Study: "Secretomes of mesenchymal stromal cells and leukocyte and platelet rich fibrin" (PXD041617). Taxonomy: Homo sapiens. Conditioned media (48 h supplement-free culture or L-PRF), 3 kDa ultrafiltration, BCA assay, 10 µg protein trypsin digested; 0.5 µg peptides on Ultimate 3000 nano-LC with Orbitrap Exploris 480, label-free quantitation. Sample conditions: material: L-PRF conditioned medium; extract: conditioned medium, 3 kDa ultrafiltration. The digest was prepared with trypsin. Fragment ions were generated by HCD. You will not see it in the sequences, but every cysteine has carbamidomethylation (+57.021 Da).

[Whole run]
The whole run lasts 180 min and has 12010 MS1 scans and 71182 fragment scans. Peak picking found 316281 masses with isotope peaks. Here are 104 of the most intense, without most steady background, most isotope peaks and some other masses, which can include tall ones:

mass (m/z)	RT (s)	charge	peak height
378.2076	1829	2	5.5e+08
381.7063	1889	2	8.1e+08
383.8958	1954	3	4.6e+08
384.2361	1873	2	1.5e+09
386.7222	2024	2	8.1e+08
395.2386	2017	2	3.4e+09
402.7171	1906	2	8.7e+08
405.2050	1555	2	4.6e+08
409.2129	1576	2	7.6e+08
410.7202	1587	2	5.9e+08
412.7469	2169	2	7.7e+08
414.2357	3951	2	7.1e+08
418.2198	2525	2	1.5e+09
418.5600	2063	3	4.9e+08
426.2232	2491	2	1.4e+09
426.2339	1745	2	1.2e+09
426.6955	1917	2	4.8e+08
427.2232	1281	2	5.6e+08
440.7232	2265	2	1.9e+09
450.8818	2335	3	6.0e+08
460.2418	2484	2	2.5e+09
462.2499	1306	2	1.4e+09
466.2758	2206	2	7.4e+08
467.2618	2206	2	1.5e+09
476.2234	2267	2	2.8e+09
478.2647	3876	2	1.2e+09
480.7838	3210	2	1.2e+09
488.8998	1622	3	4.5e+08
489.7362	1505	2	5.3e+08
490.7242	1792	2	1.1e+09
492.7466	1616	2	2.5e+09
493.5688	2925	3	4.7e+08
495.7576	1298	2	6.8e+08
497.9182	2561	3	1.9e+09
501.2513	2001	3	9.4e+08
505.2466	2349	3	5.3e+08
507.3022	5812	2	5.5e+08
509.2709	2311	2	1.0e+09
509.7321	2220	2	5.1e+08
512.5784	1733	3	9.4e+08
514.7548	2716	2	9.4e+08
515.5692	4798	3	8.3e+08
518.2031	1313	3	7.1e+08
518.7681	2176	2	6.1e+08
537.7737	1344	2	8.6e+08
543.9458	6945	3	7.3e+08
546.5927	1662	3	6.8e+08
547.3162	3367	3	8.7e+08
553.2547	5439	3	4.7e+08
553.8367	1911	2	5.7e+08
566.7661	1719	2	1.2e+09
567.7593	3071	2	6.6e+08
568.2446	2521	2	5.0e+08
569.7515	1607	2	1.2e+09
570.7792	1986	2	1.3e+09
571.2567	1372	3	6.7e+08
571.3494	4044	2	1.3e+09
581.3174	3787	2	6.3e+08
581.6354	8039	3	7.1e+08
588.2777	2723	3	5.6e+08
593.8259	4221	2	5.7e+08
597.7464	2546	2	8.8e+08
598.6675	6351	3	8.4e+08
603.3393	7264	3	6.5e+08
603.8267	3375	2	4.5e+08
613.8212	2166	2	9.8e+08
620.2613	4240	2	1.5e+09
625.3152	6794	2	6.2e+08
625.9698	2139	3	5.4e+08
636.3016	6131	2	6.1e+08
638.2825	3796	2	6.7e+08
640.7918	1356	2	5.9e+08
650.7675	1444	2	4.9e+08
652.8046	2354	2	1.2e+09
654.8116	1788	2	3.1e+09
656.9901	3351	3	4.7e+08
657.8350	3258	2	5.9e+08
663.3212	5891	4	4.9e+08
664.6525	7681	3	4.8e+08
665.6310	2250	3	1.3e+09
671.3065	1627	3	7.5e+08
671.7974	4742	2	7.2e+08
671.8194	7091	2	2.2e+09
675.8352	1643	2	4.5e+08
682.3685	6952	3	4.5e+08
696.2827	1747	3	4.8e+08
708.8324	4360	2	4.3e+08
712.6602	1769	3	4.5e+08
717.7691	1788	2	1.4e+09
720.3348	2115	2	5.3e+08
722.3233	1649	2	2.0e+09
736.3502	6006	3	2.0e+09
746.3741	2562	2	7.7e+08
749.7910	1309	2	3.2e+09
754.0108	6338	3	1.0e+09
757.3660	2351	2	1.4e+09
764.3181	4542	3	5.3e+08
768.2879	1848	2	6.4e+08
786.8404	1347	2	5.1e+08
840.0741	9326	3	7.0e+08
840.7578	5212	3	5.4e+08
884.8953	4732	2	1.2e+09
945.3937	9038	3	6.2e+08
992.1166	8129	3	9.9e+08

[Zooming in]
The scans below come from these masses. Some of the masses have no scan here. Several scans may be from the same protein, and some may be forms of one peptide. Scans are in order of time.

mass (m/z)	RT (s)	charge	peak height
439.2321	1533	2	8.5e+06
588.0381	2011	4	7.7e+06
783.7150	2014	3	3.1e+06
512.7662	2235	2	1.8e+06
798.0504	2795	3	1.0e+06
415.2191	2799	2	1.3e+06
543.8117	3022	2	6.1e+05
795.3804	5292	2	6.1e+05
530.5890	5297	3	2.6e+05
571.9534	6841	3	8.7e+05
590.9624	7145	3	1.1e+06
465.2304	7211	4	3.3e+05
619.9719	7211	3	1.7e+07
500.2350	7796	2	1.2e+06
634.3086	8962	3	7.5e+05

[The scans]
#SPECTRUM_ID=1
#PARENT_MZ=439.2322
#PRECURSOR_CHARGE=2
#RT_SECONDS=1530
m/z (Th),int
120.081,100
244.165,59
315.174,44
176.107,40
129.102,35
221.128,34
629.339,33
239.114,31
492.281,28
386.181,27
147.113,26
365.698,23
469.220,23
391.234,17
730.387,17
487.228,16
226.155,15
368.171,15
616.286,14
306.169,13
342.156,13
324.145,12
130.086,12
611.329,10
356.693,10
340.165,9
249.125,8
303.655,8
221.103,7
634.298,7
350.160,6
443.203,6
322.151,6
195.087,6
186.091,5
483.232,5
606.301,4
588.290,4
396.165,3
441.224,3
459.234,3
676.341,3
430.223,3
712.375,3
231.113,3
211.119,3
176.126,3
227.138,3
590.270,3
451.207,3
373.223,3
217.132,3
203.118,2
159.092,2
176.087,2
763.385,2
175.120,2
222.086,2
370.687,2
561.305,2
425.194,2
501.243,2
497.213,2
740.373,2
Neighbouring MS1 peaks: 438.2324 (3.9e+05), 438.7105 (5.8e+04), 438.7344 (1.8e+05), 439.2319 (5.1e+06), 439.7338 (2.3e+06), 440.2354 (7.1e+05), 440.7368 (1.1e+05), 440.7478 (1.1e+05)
Call: FTHTFPK - firm
Peaks accounted for: 147.113 (y1) | 244.165 (y2) | 391.234 (y3) | 492.281 (y4) | 629.339 (y5) | 315.174 (y5^2) | 730.387 (y6) | 365.698 (y6^2) | 249.125 (b2) | 386.181 (b3) | 487.228 (b4) | 634.298 (b5) | 129.102 (y1-H2O) | 130.086 (y1-NH3) | 226.155 (y2-H2O) | 227.138 (y2-NH3) | 373.223 (y3-H2O) | 611.329 (y5-H2O) | 306.169 (y5-H2O^2) | 712.375 (y6-H2O) | 356.693 (y6-H2O^2) | 231.113 (b2-H2O) | 368.171 (b3-H2O) | 469.220 (b4-H2O) | 616.286 (b5-H2O) | 221.128 (a2) | 459.234 (a4) | 606.301 (a5) | 430.223 (precursor-H2O^2) | 211.119 (int TH-CO) | 221.103 (int TH-H2O) | 239.114 (int TH) | 483.232 (int HTFP) | 120.081 (immonium F)

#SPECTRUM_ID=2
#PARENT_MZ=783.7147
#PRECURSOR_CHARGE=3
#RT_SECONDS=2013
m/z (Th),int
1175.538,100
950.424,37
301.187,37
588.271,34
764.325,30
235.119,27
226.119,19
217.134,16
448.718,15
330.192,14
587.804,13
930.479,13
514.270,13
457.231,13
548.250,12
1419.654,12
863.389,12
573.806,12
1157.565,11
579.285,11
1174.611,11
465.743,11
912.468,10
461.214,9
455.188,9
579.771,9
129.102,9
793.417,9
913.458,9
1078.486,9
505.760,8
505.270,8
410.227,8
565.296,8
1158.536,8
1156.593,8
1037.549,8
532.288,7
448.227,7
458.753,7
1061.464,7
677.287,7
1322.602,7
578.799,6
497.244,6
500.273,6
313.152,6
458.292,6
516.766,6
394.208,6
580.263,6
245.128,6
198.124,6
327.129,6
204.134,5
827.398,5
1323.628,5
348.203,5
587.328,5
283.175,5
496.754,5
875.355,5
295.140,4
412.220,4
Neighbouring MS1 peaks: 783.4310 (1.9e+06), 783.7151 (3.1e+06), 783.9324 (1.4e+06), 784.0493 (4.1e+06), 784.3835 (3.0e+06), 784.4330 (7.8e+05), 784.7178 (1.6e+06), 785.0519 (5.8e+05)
Call: HPLKPDNQPFPQSVSESCPGK - firm
Peaks accounted for: 204.134 (y2) | 301.187 (y3) | 461.214 (y4) | 548.250 (y5) | 677.287 (y6) | 764.325 (y7) | 863.389 (y8) | 950.424 (y9) | 1078.486 (y10) | 1175.538 (y11) | 588.271 (y11^2) | 1322.602 (y12) | 1419.654 (y13) | 235.119 (b2) | 348.203 (b3) | 930.479 (b8) | 465.743 (b8^2) | 514.270 (b9^2) | 587.804 (b10^2) | 793.417 (b14^2) | 129.102 (y1-H2O) | 283.175 (y3-H2O) | 1061.464 (y10-NH3) | 330.192 (b3-H2O) | 458.292 (b4-H2O) | 912.468 (b8-H2O) | 913.458 (b8-NH3) | 457.231 (b8-NH3^2) | 505.760 (b9-NH3^2) | 1156.593 (b10-H2O) | 1157.565 (b10-NH3) | 578.799 (b10-H2O^2) | 579.285 (b10-NH3^2) | 198.124 (int QP-CO) | 217.134 (int PF-CO) | 226.119 (int QP) | 245.128 (int PF) | 295.140 (int PQS-H2O) | 313.152 (int PQS) | 327.129 (int PDN) | 412.220 (int PQSV) | 455.188 (int PDNQ)

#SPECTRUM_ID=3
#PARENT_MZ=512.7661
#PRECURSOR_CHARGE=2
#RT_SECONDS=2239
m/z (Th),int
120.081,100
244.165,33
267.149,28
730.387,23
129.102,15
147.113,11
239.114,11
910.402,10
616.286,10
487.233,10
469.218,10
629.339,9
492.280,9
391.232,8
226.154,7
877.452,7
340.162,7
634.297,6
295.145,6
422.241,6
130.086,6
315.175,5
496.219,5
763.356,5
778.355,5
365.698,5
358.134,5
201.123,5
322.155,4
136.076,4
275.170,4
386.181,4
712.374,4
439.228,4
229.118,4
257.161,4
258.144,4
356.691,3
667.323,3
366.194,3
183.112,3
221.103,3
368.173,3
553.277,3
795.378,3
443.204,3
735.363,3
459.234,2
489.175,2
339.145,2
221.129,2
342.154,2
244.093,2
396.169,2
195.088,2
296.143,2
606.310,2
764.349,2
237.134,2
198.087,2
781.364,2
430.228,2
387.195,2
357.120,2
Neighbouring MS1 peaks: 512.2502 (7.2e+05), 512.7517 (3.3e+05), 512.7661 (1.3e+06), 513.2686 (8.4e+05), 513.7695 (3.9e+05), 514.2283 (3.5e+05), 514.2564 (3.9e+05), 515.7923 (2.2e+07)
Against scan 1, this peptide measures about 147.07 Da heavier. The peaks in common include scan 1's y1, y2, y3, y4, y5, y5^2, y6 and y6^2. Shifted by that mass: that scan's b4 to 634.297 (b5 here), b5 to 781.364 (b6 here).
Call: FFTHTFPK - firm
Peaks accounted for: 147.113 (y1) | 244.165 (y2) | 391.232 (y3) | 492.280 (y4) | 629.339 (y5) | 315.175 (y5^2) | 730.387 (y6) | 365.698 (y6^2) | 877.452 (y7) | 439.228 (y7^2) | 295.145 (b2) | 634.297 (b5) | 781.364 (b6) | 129.102 (y1-H2O) | 130.086 (y1-NH3) | 226.154 (y2-H2O) | 712.374 (y6-H2O) | 356.691 (y6-H2O^2) | 430.228 (y7-H2O^2) | 616.286 (b5-H2O) | 763.356 (b6-H2O) | 267.149 (a2) | 221.103 (int TH-H2O) | 239.114 (int TH) | 340.162 (int THT) | 368.173 (int FTH-H2O) | 386.181 (int FTH) | 487.233 (int FTHT) | 120.081 (immonium F)

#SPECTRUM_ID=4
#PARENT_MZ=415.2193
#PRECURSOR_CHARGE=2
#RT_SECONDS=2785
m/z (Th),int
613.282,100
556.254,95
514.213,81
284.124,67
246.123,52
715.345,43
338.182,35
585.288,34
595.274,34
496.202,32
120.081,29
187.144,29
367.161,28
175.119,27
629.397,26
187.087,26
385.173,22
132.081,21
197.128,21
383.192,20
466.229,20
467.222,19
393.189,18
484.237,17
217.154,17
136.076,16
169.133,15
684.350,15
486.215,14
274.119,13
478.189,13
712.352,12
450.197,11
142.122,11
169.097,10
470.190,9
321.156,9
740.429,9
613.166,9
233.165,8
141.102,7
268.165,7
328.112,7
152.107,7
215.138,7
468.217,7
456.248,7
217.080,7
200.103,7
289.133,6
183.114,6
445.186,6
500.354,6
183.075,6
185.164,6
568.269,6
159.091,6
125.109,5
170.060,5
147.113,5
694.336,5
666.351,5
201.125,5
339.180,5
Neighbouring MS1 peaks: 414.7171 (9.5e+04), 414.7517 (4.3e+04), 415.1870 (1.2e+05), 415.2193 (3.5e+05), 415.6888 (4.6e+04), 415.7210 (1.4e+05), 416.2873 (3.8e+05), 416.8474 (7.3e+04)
Call: VPADTEVV - good
Peaks accounted for: 217.154 (y2) | 197.128 (b2) | 268.165 (b3) | 383.192 (b4) | 484.237 (b5) | 613.282 (b6) | 712.352 (b7) | 466.229 (b5-H2O) | 595.274 (b6-H2O) | 694.336 (b7-H2O) | 169.133 (a2) | 456.248 (a5) | 585.288 (a6) | 284.124 (int PAD) | 385.173 (int PADT) | 514.213 (int PADTE)

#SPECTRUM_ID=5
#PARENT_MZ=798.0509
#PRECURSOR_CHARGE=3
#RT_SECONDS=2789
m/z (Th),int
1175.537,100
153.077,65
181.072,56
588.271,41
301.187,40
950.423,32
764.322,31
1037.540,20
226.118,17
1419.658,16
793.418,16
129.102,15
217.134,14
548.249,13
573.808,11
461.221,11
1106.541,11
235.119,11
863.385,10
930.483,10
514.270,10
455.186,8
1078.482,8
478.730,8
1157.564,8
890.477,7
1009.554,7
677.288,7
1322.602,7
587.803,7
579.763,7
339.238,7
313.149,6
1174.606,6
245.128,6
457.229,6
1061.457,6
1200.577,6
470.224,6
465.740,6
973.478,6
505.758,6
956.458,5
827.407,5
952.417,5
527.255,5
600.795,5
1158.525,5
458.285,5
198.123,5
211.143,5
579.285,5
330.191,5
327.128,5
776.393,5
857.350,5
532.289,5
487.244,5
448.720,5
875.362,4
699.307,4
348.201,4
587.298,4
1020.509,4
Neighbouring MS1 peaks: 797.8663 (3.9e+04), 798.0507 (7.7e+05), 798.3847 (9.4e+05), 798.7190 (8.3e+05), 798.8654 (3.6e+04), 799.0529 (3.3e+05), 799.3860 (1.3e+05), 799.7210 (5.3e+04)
Call: [+43.0058]-HPLKPDNQPFPQSVSESCPGK - speculative; else HPLK[+43.0058]PDNQPFPQSVSESCPGK - speculative
Peaks accounted for, assuming the first: 301.187 (y3) | 461.221 (y4) | 548.249 (y5) | 677.288 (y6) | 764.322 (y7) | 863.385 (y8) | 950.423 (y9) | 1078.482 (y10) | 1175.537 (y11) | 588.271 (y11^2) | 1322.602 (y12) | 1419.658 (y13) | 1106.541 (y20^2) | 181.072 (b1) | 973.478 (b8) | 487.244 (b8^2) | 129.102 (y1-H2O) | 1061.457 (y10-NH3) | 579.763 (y11-NH3^2) | 827.407 (b7-H2O) | 956.458 (b8-NH3) | 478.730 (b8-NH3^2) | 527.255 (b9-NH3^2) | 1200.577 (b10-NH3) | 600.795 (b10-NH3^2) | 153.077 (a1) | 198.123 (int QP-CO) | 211.143 (int PL) | 217.134 (int PF-CO) | 226.118 (int QP) | 245.128 (int PF) | 313.149 (int PQS) | 327.128 (int PDN) | 339.238 (int PLK) | 455.186 (int PDNQ) | 699.307 (int PDNQPF)

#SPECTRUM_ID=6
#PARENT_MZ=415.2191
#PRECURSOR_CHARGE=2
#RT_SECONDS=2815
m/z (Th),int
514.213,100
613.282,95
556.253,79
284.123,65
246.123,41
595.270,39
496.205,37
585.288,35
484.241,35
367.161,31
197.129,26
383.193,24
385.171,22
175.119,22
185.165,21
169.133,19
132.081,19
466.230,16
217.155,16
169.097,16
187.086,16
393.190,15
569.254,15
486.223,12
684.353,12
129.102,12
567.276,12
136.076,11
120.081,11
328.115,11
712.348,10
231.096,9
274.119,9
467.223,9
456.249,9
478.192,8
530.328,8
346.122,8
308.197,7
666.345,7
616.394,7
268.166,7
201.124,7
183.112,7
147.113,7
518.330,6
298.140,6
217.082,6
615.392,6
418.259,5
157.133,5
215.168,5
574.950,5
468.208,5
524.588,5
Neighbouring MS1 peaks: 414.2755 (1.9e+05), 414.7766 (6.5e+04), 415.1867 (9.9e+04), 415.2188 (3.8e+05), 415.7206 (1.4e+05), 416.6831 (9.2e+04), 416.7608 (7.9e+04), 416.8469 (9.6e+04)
The same precursor as scan 4. Recurring here: scan 4's b2, b3, b4, b5, b6, b7 and y2.
Call: VPADTEVV - good
Peaks accounted for: 217.155 (y2) | 197.129 (b2) | 268.166 (b3) | 383.193 (b4) | 484.241 (b5) | 613.282 (b6) | 712.348 (b7) | 466.230 (b5-H2O) | 595.270 (b6-H2O) | 169.133 (a2) | 456.249 (a5) | 585.288 (a6) | 684.353 (a7) | 284.123 (int PAD) | 328.115 (int DTE-H2O) | 346.122 (int DTE) | 385.171 (int PADT) | 514.213 (int PADTE)

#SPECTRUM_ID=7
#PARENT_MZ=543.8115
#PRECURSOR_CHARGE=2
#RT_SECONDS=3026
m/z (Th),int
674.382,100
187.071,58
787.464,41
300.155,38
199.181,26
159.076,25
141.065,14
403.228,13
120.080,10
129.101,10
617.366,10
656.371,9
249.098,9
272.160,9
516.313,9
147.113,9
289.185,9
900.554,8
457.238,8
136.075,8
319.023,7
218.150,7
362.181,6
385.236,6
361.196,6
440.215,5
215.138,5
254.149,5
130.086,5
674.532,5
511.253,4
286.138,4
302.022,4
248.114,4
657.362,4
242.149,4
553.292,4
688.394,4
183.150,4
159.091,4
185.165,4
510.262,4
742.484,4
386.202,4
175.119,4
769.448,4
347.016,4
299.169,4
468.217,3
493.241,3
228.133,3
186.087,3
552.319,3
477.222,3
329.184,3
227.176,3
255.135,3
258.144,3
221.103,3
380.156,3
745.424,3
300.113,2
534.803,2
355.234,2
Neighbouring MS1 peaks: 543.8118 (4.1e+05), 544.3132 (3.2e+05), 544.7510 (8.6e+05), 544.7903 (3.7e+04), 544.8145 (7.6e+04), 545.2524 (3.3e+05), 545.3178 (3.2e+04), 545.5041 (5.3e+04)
Call: GELIGTLNAAK - firm
Peaks accounted for: 147.113 (y1) | 218.150 (y2) | 289.185 (y3) | 403.228 (y4) | 516.313 (y5) | 617.366 (y6) | 674.382 (y7) | 787.464 (y8) | 900.554 (y9) | 187.071 (b2) | 300.155 (b3) | 129.101 (y1-H2O) | 130.086 (y1-NH3) | 386.202 (y4-NH3) | 656.371 (y7-H2O) | 657.362 (y7-NH3) | 329.184 (y7-NH3^2) | 769.448 (y8-H2O) | 385.236 (y8-H2O^2) | 553.292 (b6-H2O) | 159.076 (a2) | 272.160 (a3) | 534.803 (precursor-H2O^2) | 186.087 (int NA) | 199.181 (int LI-CO) | 215.138 (int TL) | 227.176 (int LI) | 228.133 (int LN) | 299.169 (int LNA)

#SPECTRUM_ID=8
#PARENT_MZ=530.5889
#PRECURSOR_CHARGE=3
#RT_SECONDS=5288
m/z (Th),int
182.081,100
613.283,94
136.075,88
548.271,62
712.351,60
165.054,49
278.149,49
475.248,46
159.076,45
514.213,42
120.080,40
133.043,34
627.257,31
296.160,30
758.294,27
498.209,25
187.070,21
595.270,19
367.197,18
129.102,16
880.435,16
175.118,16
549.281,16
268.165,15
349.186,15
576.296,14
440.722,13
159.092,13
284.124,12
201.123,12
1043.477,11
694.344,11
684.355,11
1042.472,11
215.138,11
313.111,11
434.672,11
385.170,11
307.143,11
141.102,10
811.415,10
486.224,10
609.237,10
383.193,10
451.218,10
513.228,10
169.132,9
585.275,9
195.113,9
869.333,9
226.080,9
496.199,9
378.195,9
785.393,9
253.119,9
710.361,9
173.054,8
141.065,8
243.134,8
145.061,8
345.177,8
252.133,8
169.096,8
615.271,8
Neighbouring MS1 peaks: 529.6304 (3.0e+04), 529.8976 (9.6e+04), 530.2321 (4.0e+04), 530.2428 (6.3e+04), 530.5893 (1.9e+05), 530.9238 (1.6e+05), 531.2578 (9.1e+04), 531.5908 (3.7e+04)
Against scan 4, the neutral mass is about 760.32 Da heavier. Shared peaks include scan 4's b3, b4, b6 and b7.
Call: VPADTEVVCAPPTAY - firm
Peaks accounted for: 182.081 (y1) | 253.119 (y2) | 451.218 (y4) | 548.271 (y5) | 268.165 (b3) | 383.193 (b4) | 613.283 (b6) | 712.351 (b7) | 811.415 (b8) | 595.270 (b6-H2O) | 694.344 (b7-H2O) | 169.132 (a2) | 684.355 (a7) | 278.149 (int PPT-H2O) | 284.124 (int PAD) | 296.160 (int PPT) | 367.197 (int APPT) | 385.170 (int PADT) | 514.213 (int PADTE) | 133.043 (immonium C(cam)) | 136.075 (immonium Y)

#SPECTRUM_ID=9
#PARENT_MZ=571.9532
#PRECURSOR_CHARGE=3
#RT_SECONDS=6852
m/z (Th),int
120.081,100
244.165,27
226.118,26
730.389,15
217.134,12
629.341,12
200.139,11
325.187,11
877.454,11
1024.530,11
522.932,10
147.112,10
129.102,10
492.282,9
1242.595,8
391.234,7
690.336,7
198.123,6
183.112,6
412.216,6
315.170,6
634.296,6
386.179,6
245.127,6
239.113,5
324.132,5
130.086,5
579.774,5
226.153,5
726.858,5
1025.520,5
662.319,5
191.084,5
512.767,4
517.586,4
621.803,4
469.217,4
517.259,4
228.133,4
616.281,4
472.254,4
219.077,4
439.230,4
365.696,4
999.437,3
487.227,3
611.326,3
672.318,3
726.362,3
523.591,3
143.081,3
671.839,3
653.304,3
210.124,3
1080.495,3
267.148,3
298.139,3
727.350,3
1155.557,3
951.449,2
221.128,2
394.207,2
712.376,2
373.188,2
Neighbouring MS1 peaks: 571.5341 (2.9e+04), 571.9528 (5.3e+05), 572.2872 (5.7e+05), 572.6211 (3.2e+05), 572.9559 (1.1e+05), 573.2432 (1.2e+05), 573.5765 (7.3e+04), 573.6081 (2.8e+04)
Against scan 3, this peptide measures about 689.32 Da heavier. Shared peaks include scan 3's y3, y4, y5, y5^2, y6, y6^2, y7 and y7^2.
Call: FPQVSMFFTHTFPK - firm
Peaks accounted for: 147.112 (y1) | 244.165 (y2) | 391.234 (y3) | 492.282 (y4) | 629.341 (y5) | 315.170 (y5^2) | 730.389 (y6) | 365.696 (y6^2) | 877.454 (y7) | 439.230 (y7^2) | 1024.530 (y8) | 512.767 (y8^2) | 1155.557 (y9) | 1242.595 (y10) | 621.803 (y10^2) | 522.932 (y13^3) | 245.127 (b2) | 373.188 (b3) | 472.254 (b4) | 690.336 (b6) | 662.319 (b11^2) | 129.102 (y1-H2O) | 130.086 (y1-NH3) | 226.153 (y2-H2O) | 611.326 (y5-H2O) | 712.376 (y6-H2O) | 726.362 (y12-H2O^2) | 726.858 (y12-NH3^2) | 672.318 (b6-H2O) | 653.304 (b11-H2O^2) | 217.134 (a2) | 198.123 (int PQ-CO) | 200.139 (int QV-CO) | 226.118 (int PQ) | 228.133 (int QV) | 239.113 (int TH) | 325.187 (int PQV) | 386.179 (int FTH) | 412.216 (int PQVS) | 487.227 (int FTHT) | 120.081 (immonium F)

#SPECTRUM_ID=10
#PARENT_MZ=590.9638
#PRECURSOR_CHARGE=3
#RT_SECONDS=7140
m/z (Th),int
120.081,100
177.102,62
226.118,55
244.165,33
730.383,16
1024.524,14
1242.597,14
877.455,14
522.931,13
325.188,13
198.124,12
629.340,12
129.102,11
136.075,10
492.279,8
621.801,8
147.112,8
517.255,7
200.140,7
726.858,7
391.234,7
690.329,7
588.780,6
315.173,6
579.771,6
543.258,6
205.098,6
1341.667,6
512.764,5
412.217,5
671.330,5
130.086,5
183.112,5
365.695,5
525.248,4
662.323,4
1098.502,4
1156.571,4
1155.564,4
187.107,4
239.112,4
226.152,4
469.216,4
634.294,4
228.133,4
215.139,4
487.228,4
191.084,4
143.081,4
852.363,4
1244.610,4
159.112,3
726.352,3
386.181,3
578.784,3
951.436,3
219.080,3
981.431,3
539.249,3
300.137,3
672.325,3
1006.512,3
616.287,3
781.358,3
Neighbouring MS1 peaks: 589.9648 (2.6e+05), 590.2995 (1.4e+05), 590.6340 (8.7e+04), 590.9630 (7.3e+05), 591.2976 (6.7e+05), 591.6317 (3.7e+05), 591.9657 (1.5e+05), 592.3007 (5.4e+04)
Compared with scan 9, the neutral mass is about 57.03 Da heavier. Recurring here: scan 9's y6^2, y7, y8, y8^2, y9, y10, y10^2 and y13^3.
Call: GFPQVSMFFTHTFPK - firm
Peaks accounted for: 147.112 (y1) | 244.165 (y2) | 391.234 (y3) | 492.279 (y4) | 629.340 (y5) | 315.173 (y5^2) | 730.383 (y6) | 365.695 (y6^2) | 877.455 (y7) | 1024.524 (y8) | 512.764 (y8^2) | 1155.564 (y9) | 1242.597 (y10) | 621.801 (y10^2) | 1341.667 (y11) | 671.330 (y11^2) | 522.931 (y13^3) | 205.098 (b2) | 129.102 (y1-H2O) | 130.086 (y1-NH3) | 1006.512 (y8-H2O) | 662.323 (y11-H2O^2) | 726.352 (y12-H2O^2) | 726.858 (y12-NH3^2) | 177.102 (a2) | 159.112 (int VS-CO) | 187.107 (int VS) | 191.084 (int SM-CO) | 198.124 (int PQ-CO) | 200.140 (int QV-CO) | 219.080 (int SM) | 226.118 (int PQ) | 228.133 (int QV) | 239.112 (int TH) | 325.188 (int PQV) | 386.181 (int FTH) | 412.217 (int PQVS) | 487.228 (int FTHT) | 543.258 (int PQVSM) | 690.329 (int PQVSMF) | 120.081 (immonium F) | 1156.571 (y9 13C)

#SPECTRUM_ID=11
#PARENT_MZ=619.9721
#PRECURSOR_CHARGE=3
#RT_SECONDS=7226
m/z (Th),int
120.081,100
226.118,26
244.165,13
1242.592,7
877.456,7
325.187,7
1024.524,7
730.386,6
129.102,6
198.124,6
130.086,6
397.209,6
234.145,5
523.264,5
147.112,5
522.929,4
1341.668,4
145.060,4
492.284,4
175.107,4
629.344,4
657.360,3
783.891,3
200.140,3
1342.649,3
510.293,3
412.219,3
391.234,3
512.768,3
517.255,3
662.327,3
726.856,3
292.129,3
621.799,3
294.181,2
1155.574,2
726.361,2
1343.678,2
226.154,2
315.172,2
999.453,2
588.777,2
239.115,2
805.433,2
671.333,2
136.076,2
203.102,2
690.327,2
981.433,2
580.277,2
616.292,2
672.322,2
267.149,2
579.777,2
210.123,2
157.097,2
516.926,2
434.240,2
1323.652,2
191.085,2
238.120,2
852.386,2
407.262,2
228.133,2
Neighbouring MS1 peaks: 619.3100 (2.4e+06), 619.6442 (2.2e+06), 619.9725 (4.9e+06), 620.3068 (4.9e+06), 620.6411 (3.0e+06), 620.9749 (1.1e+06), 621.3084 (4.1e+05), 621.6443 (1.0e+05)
Against scan 10, this peptide measures about 87.02 Da heavier. The peaks in common include scan 10's y8, y8^2, y9, y10, y10^2, y11, y11^2 and y13^3. Moved by the same mass: that scan's b2 to 292.129 (b3 here).
Call: SGFPQVSMFFTHTFPK - firm
Peaks accounted for: 147.112 (y1) | 244.165 (y2) | 391.234 (y3) | 492.284 (y4) | 629.344 (y5) | 315.172 (y5^2) | 730.386 (y6) | 877.456 (y7) | 1024.524 (y8) | 512.768 (y8^2) | 1155.574 (y9) | 1242.592 (y10) | 621.799 (y10^2) | 1341.668 (y11) | 671.333 (y11^2) | 783.891 (y13^2) | 522.929 (y13^3) | 145.060 (b2) | 292.129 (b3) | 981.433 (b9) | 129.102 (y1-H2O) | 130.086 (y1-NH3) | 226.154 (y2-H2O) | 1323.652 (y11-H2O) | 662.327 (y11-H2O^2) | 726.361 (y12-H2O^2) | 726.856 (y12-NH3^2) | 198.124 (int PQ-CO) | 200.140 (int QV-CO) | 226.118 (int PQ) | 228.133 (int QV) | 239.115 (int TH) | 325.187 (int PQV) | 412.219 (int PQVS) | 690.327 (int PQVSMF) | 120.081 (immonium F) | 523.264 (y13^3 13C)

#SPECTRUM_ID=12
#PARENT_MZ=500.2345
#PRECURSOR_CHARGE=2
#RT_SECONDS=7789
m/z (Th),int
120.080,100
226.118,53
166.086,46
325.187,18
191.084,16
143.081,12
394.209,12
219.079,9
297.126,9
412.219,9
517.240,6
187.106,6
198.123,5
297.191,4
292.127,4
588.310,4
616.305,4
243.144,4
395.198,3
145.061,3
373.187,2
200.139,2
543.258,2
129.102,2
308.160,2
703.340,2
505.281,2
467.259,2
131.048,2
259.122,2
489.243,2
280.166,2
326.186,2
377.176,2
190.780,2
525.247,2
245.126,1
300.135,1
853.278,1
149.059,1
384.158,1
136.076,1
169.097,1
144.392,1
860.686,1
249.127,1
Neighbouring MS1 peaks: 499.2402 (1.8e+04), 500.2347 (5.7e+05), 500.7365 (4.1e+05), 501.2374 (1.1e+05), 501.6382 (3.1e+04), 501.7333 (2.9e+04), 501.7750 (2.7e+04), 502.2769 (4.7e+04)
Relative to scan 11, this peptide measures about 858.44 Da lighter. The peaks in common include that scan's b2 and b3. Moved by the same mass: scan 11's y8 to 166.086 (y1 here), y9 to 297.126 (y2 here), y10 to 384.158 (y3 here).
Call: SGFPQVSMF - firm
Peaks accounted for: 166.086 (y1) | 297.126 (y2) | 384.158 (y3) | 145.061 (b2) | 292.127 (b3) | 517.240 (b5) | 616.305 (b6) | 703.340 (b7) | 489.243 (a5) | 588.310 (a6) | 169.097 (int VS-H2O) | 187.106 (int VS) | 191.084 (int SM-CO) | 198.123 (int PQ-CO) | 219.079 (int SM) | 226.118 (int PQ) | 245.126 (int FP) | 325.187 (int PQV) | 373.187 (int FPQ) | 412.219 (int PQVS) | 543.258 (int PQVSM) | 120.080 (immonium F)

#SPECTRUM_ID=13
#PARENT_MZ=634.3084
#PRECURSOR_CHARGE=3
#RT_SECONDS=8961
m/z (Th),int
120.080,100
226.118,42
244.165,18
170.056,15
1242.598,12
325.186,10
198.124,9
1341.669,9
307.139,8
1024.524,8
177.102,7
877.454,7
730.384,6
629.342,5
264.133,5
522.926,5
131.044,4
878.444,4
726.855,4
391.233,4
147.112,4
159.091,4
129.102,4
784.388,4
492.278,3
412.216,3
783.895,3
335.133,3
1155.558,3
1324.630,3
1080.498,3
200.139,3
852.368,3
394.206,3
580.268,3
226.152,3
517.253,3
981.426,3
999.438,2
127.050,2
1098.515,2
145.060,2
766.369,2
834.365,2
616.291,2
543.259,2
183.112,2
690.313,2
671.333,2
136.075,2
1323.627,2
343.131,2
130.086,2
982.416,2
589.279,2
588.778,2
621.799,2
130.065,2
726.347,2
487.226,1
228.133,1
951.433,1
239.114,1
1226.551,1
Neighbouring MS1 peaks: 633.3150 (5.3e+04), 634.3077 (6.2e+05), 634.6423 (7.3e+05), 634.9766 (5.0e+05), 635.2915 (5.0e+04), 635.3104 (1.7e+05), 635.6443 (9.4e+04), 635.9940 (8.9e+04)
Compared with scan 11, this peptide measures about 43.01 Da heavier. The peaks in common include scan 11's y8, y9, y10, y10^2, y11, y11^2, y13^2 and y13^3. Shifted by that mass: that scan's b3 to 335.133.
Call: [+43.0058]-SGFPQVSMFFTHTFPK - good
Peaks accounted for: 147.112 (y1) | 244.165 (y2) | 391.233 (y3) | 492.278 (y4) | 629.342 (y5) | 730.384 (y6) | 877.454 (y7) | 1024.524 (y8) | 1155.558 (y9) | 1242.598 (y10) | 621.799 (y10^2) | 1341.669 (y11) | 671.333 (y11^2) | 783.895 (y13^2) | 522.926 (y13^3) | 131.044 (b1) | 335.133 (b3) | 129.102 (y1-H2O) | 130.086 (y1-NH3) | 226.152 (y2-H2O) | 1324.630 (y11-NH3) | 726.347 (y12-H2O^2) | 726.855 (y12-NH3^2) | 170.056 (b2-H2O) | 307.139 (a3) | 198.124 (int PQ-CO) | 200.139 (int QV-CO) | 226.118 (int PQ) | 228.133 (int QV) | 239.114 (int TH) | 325.186 (int PQV) | 412.216 (int PQVS) | 487.226 (int FTHT) | 543.259 (int PQVSM) | 120.080 (immonium F)

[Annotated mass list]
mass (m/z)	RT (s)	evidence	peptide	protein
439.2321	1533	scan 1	FTHTFPK	HRG
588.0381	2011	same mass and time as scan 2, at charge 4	HPLKPDNQPFPQSVSESCPGK	HRG
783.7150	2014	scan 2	HPLKPDNQPFPQSVSESCPGK	HRG
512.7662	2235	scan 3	FFTHTFPK	HRG
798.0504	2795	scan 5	[+43.0058]-HPLKPDNQPFPQSVSESCPGK (only a guess)	HRG, if the peptide is right
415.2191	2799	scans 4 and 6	VPADTEVV	TPI1
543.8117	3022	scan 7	GELIGTLNAAK	TPI1
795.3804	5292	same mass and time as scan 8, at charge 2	VPADTEVVCAPPTAY	TPI1
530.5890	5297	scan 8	VPADTEVVCAPPTAY	TPI1
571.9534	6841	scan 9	FPQVSMFFTHTFPK	HRG
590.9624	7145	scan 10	GFPQVSMFFTHTFPK	HRG
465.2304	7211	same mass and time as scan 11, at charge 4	SGFPQVSMFFTHTFPK	HRG
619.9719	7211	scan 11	SGFPQVSMFFTHTFPK	HRG
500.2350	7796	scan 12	SGFPQVSMF	HRG
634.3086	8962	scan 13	[+43.0058]-SGFPQVSMFFTHTFPK	HRG

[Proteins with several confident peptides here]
- Scans 1, 2, 3, 9, 10, 11, 12 and 13: 7 peptides of Histidine-rich glycoprotein (HRG, P04196). These scans cover residues 487-507 and 510-525 of its 525 residues. Scan 5 may belong here too.
- Scans 4, 6, 7 and 8: 3 peptides of Triosephosphate isomerase (TPI1, P60174). These scans cover residues 23-48 of its 249 residues.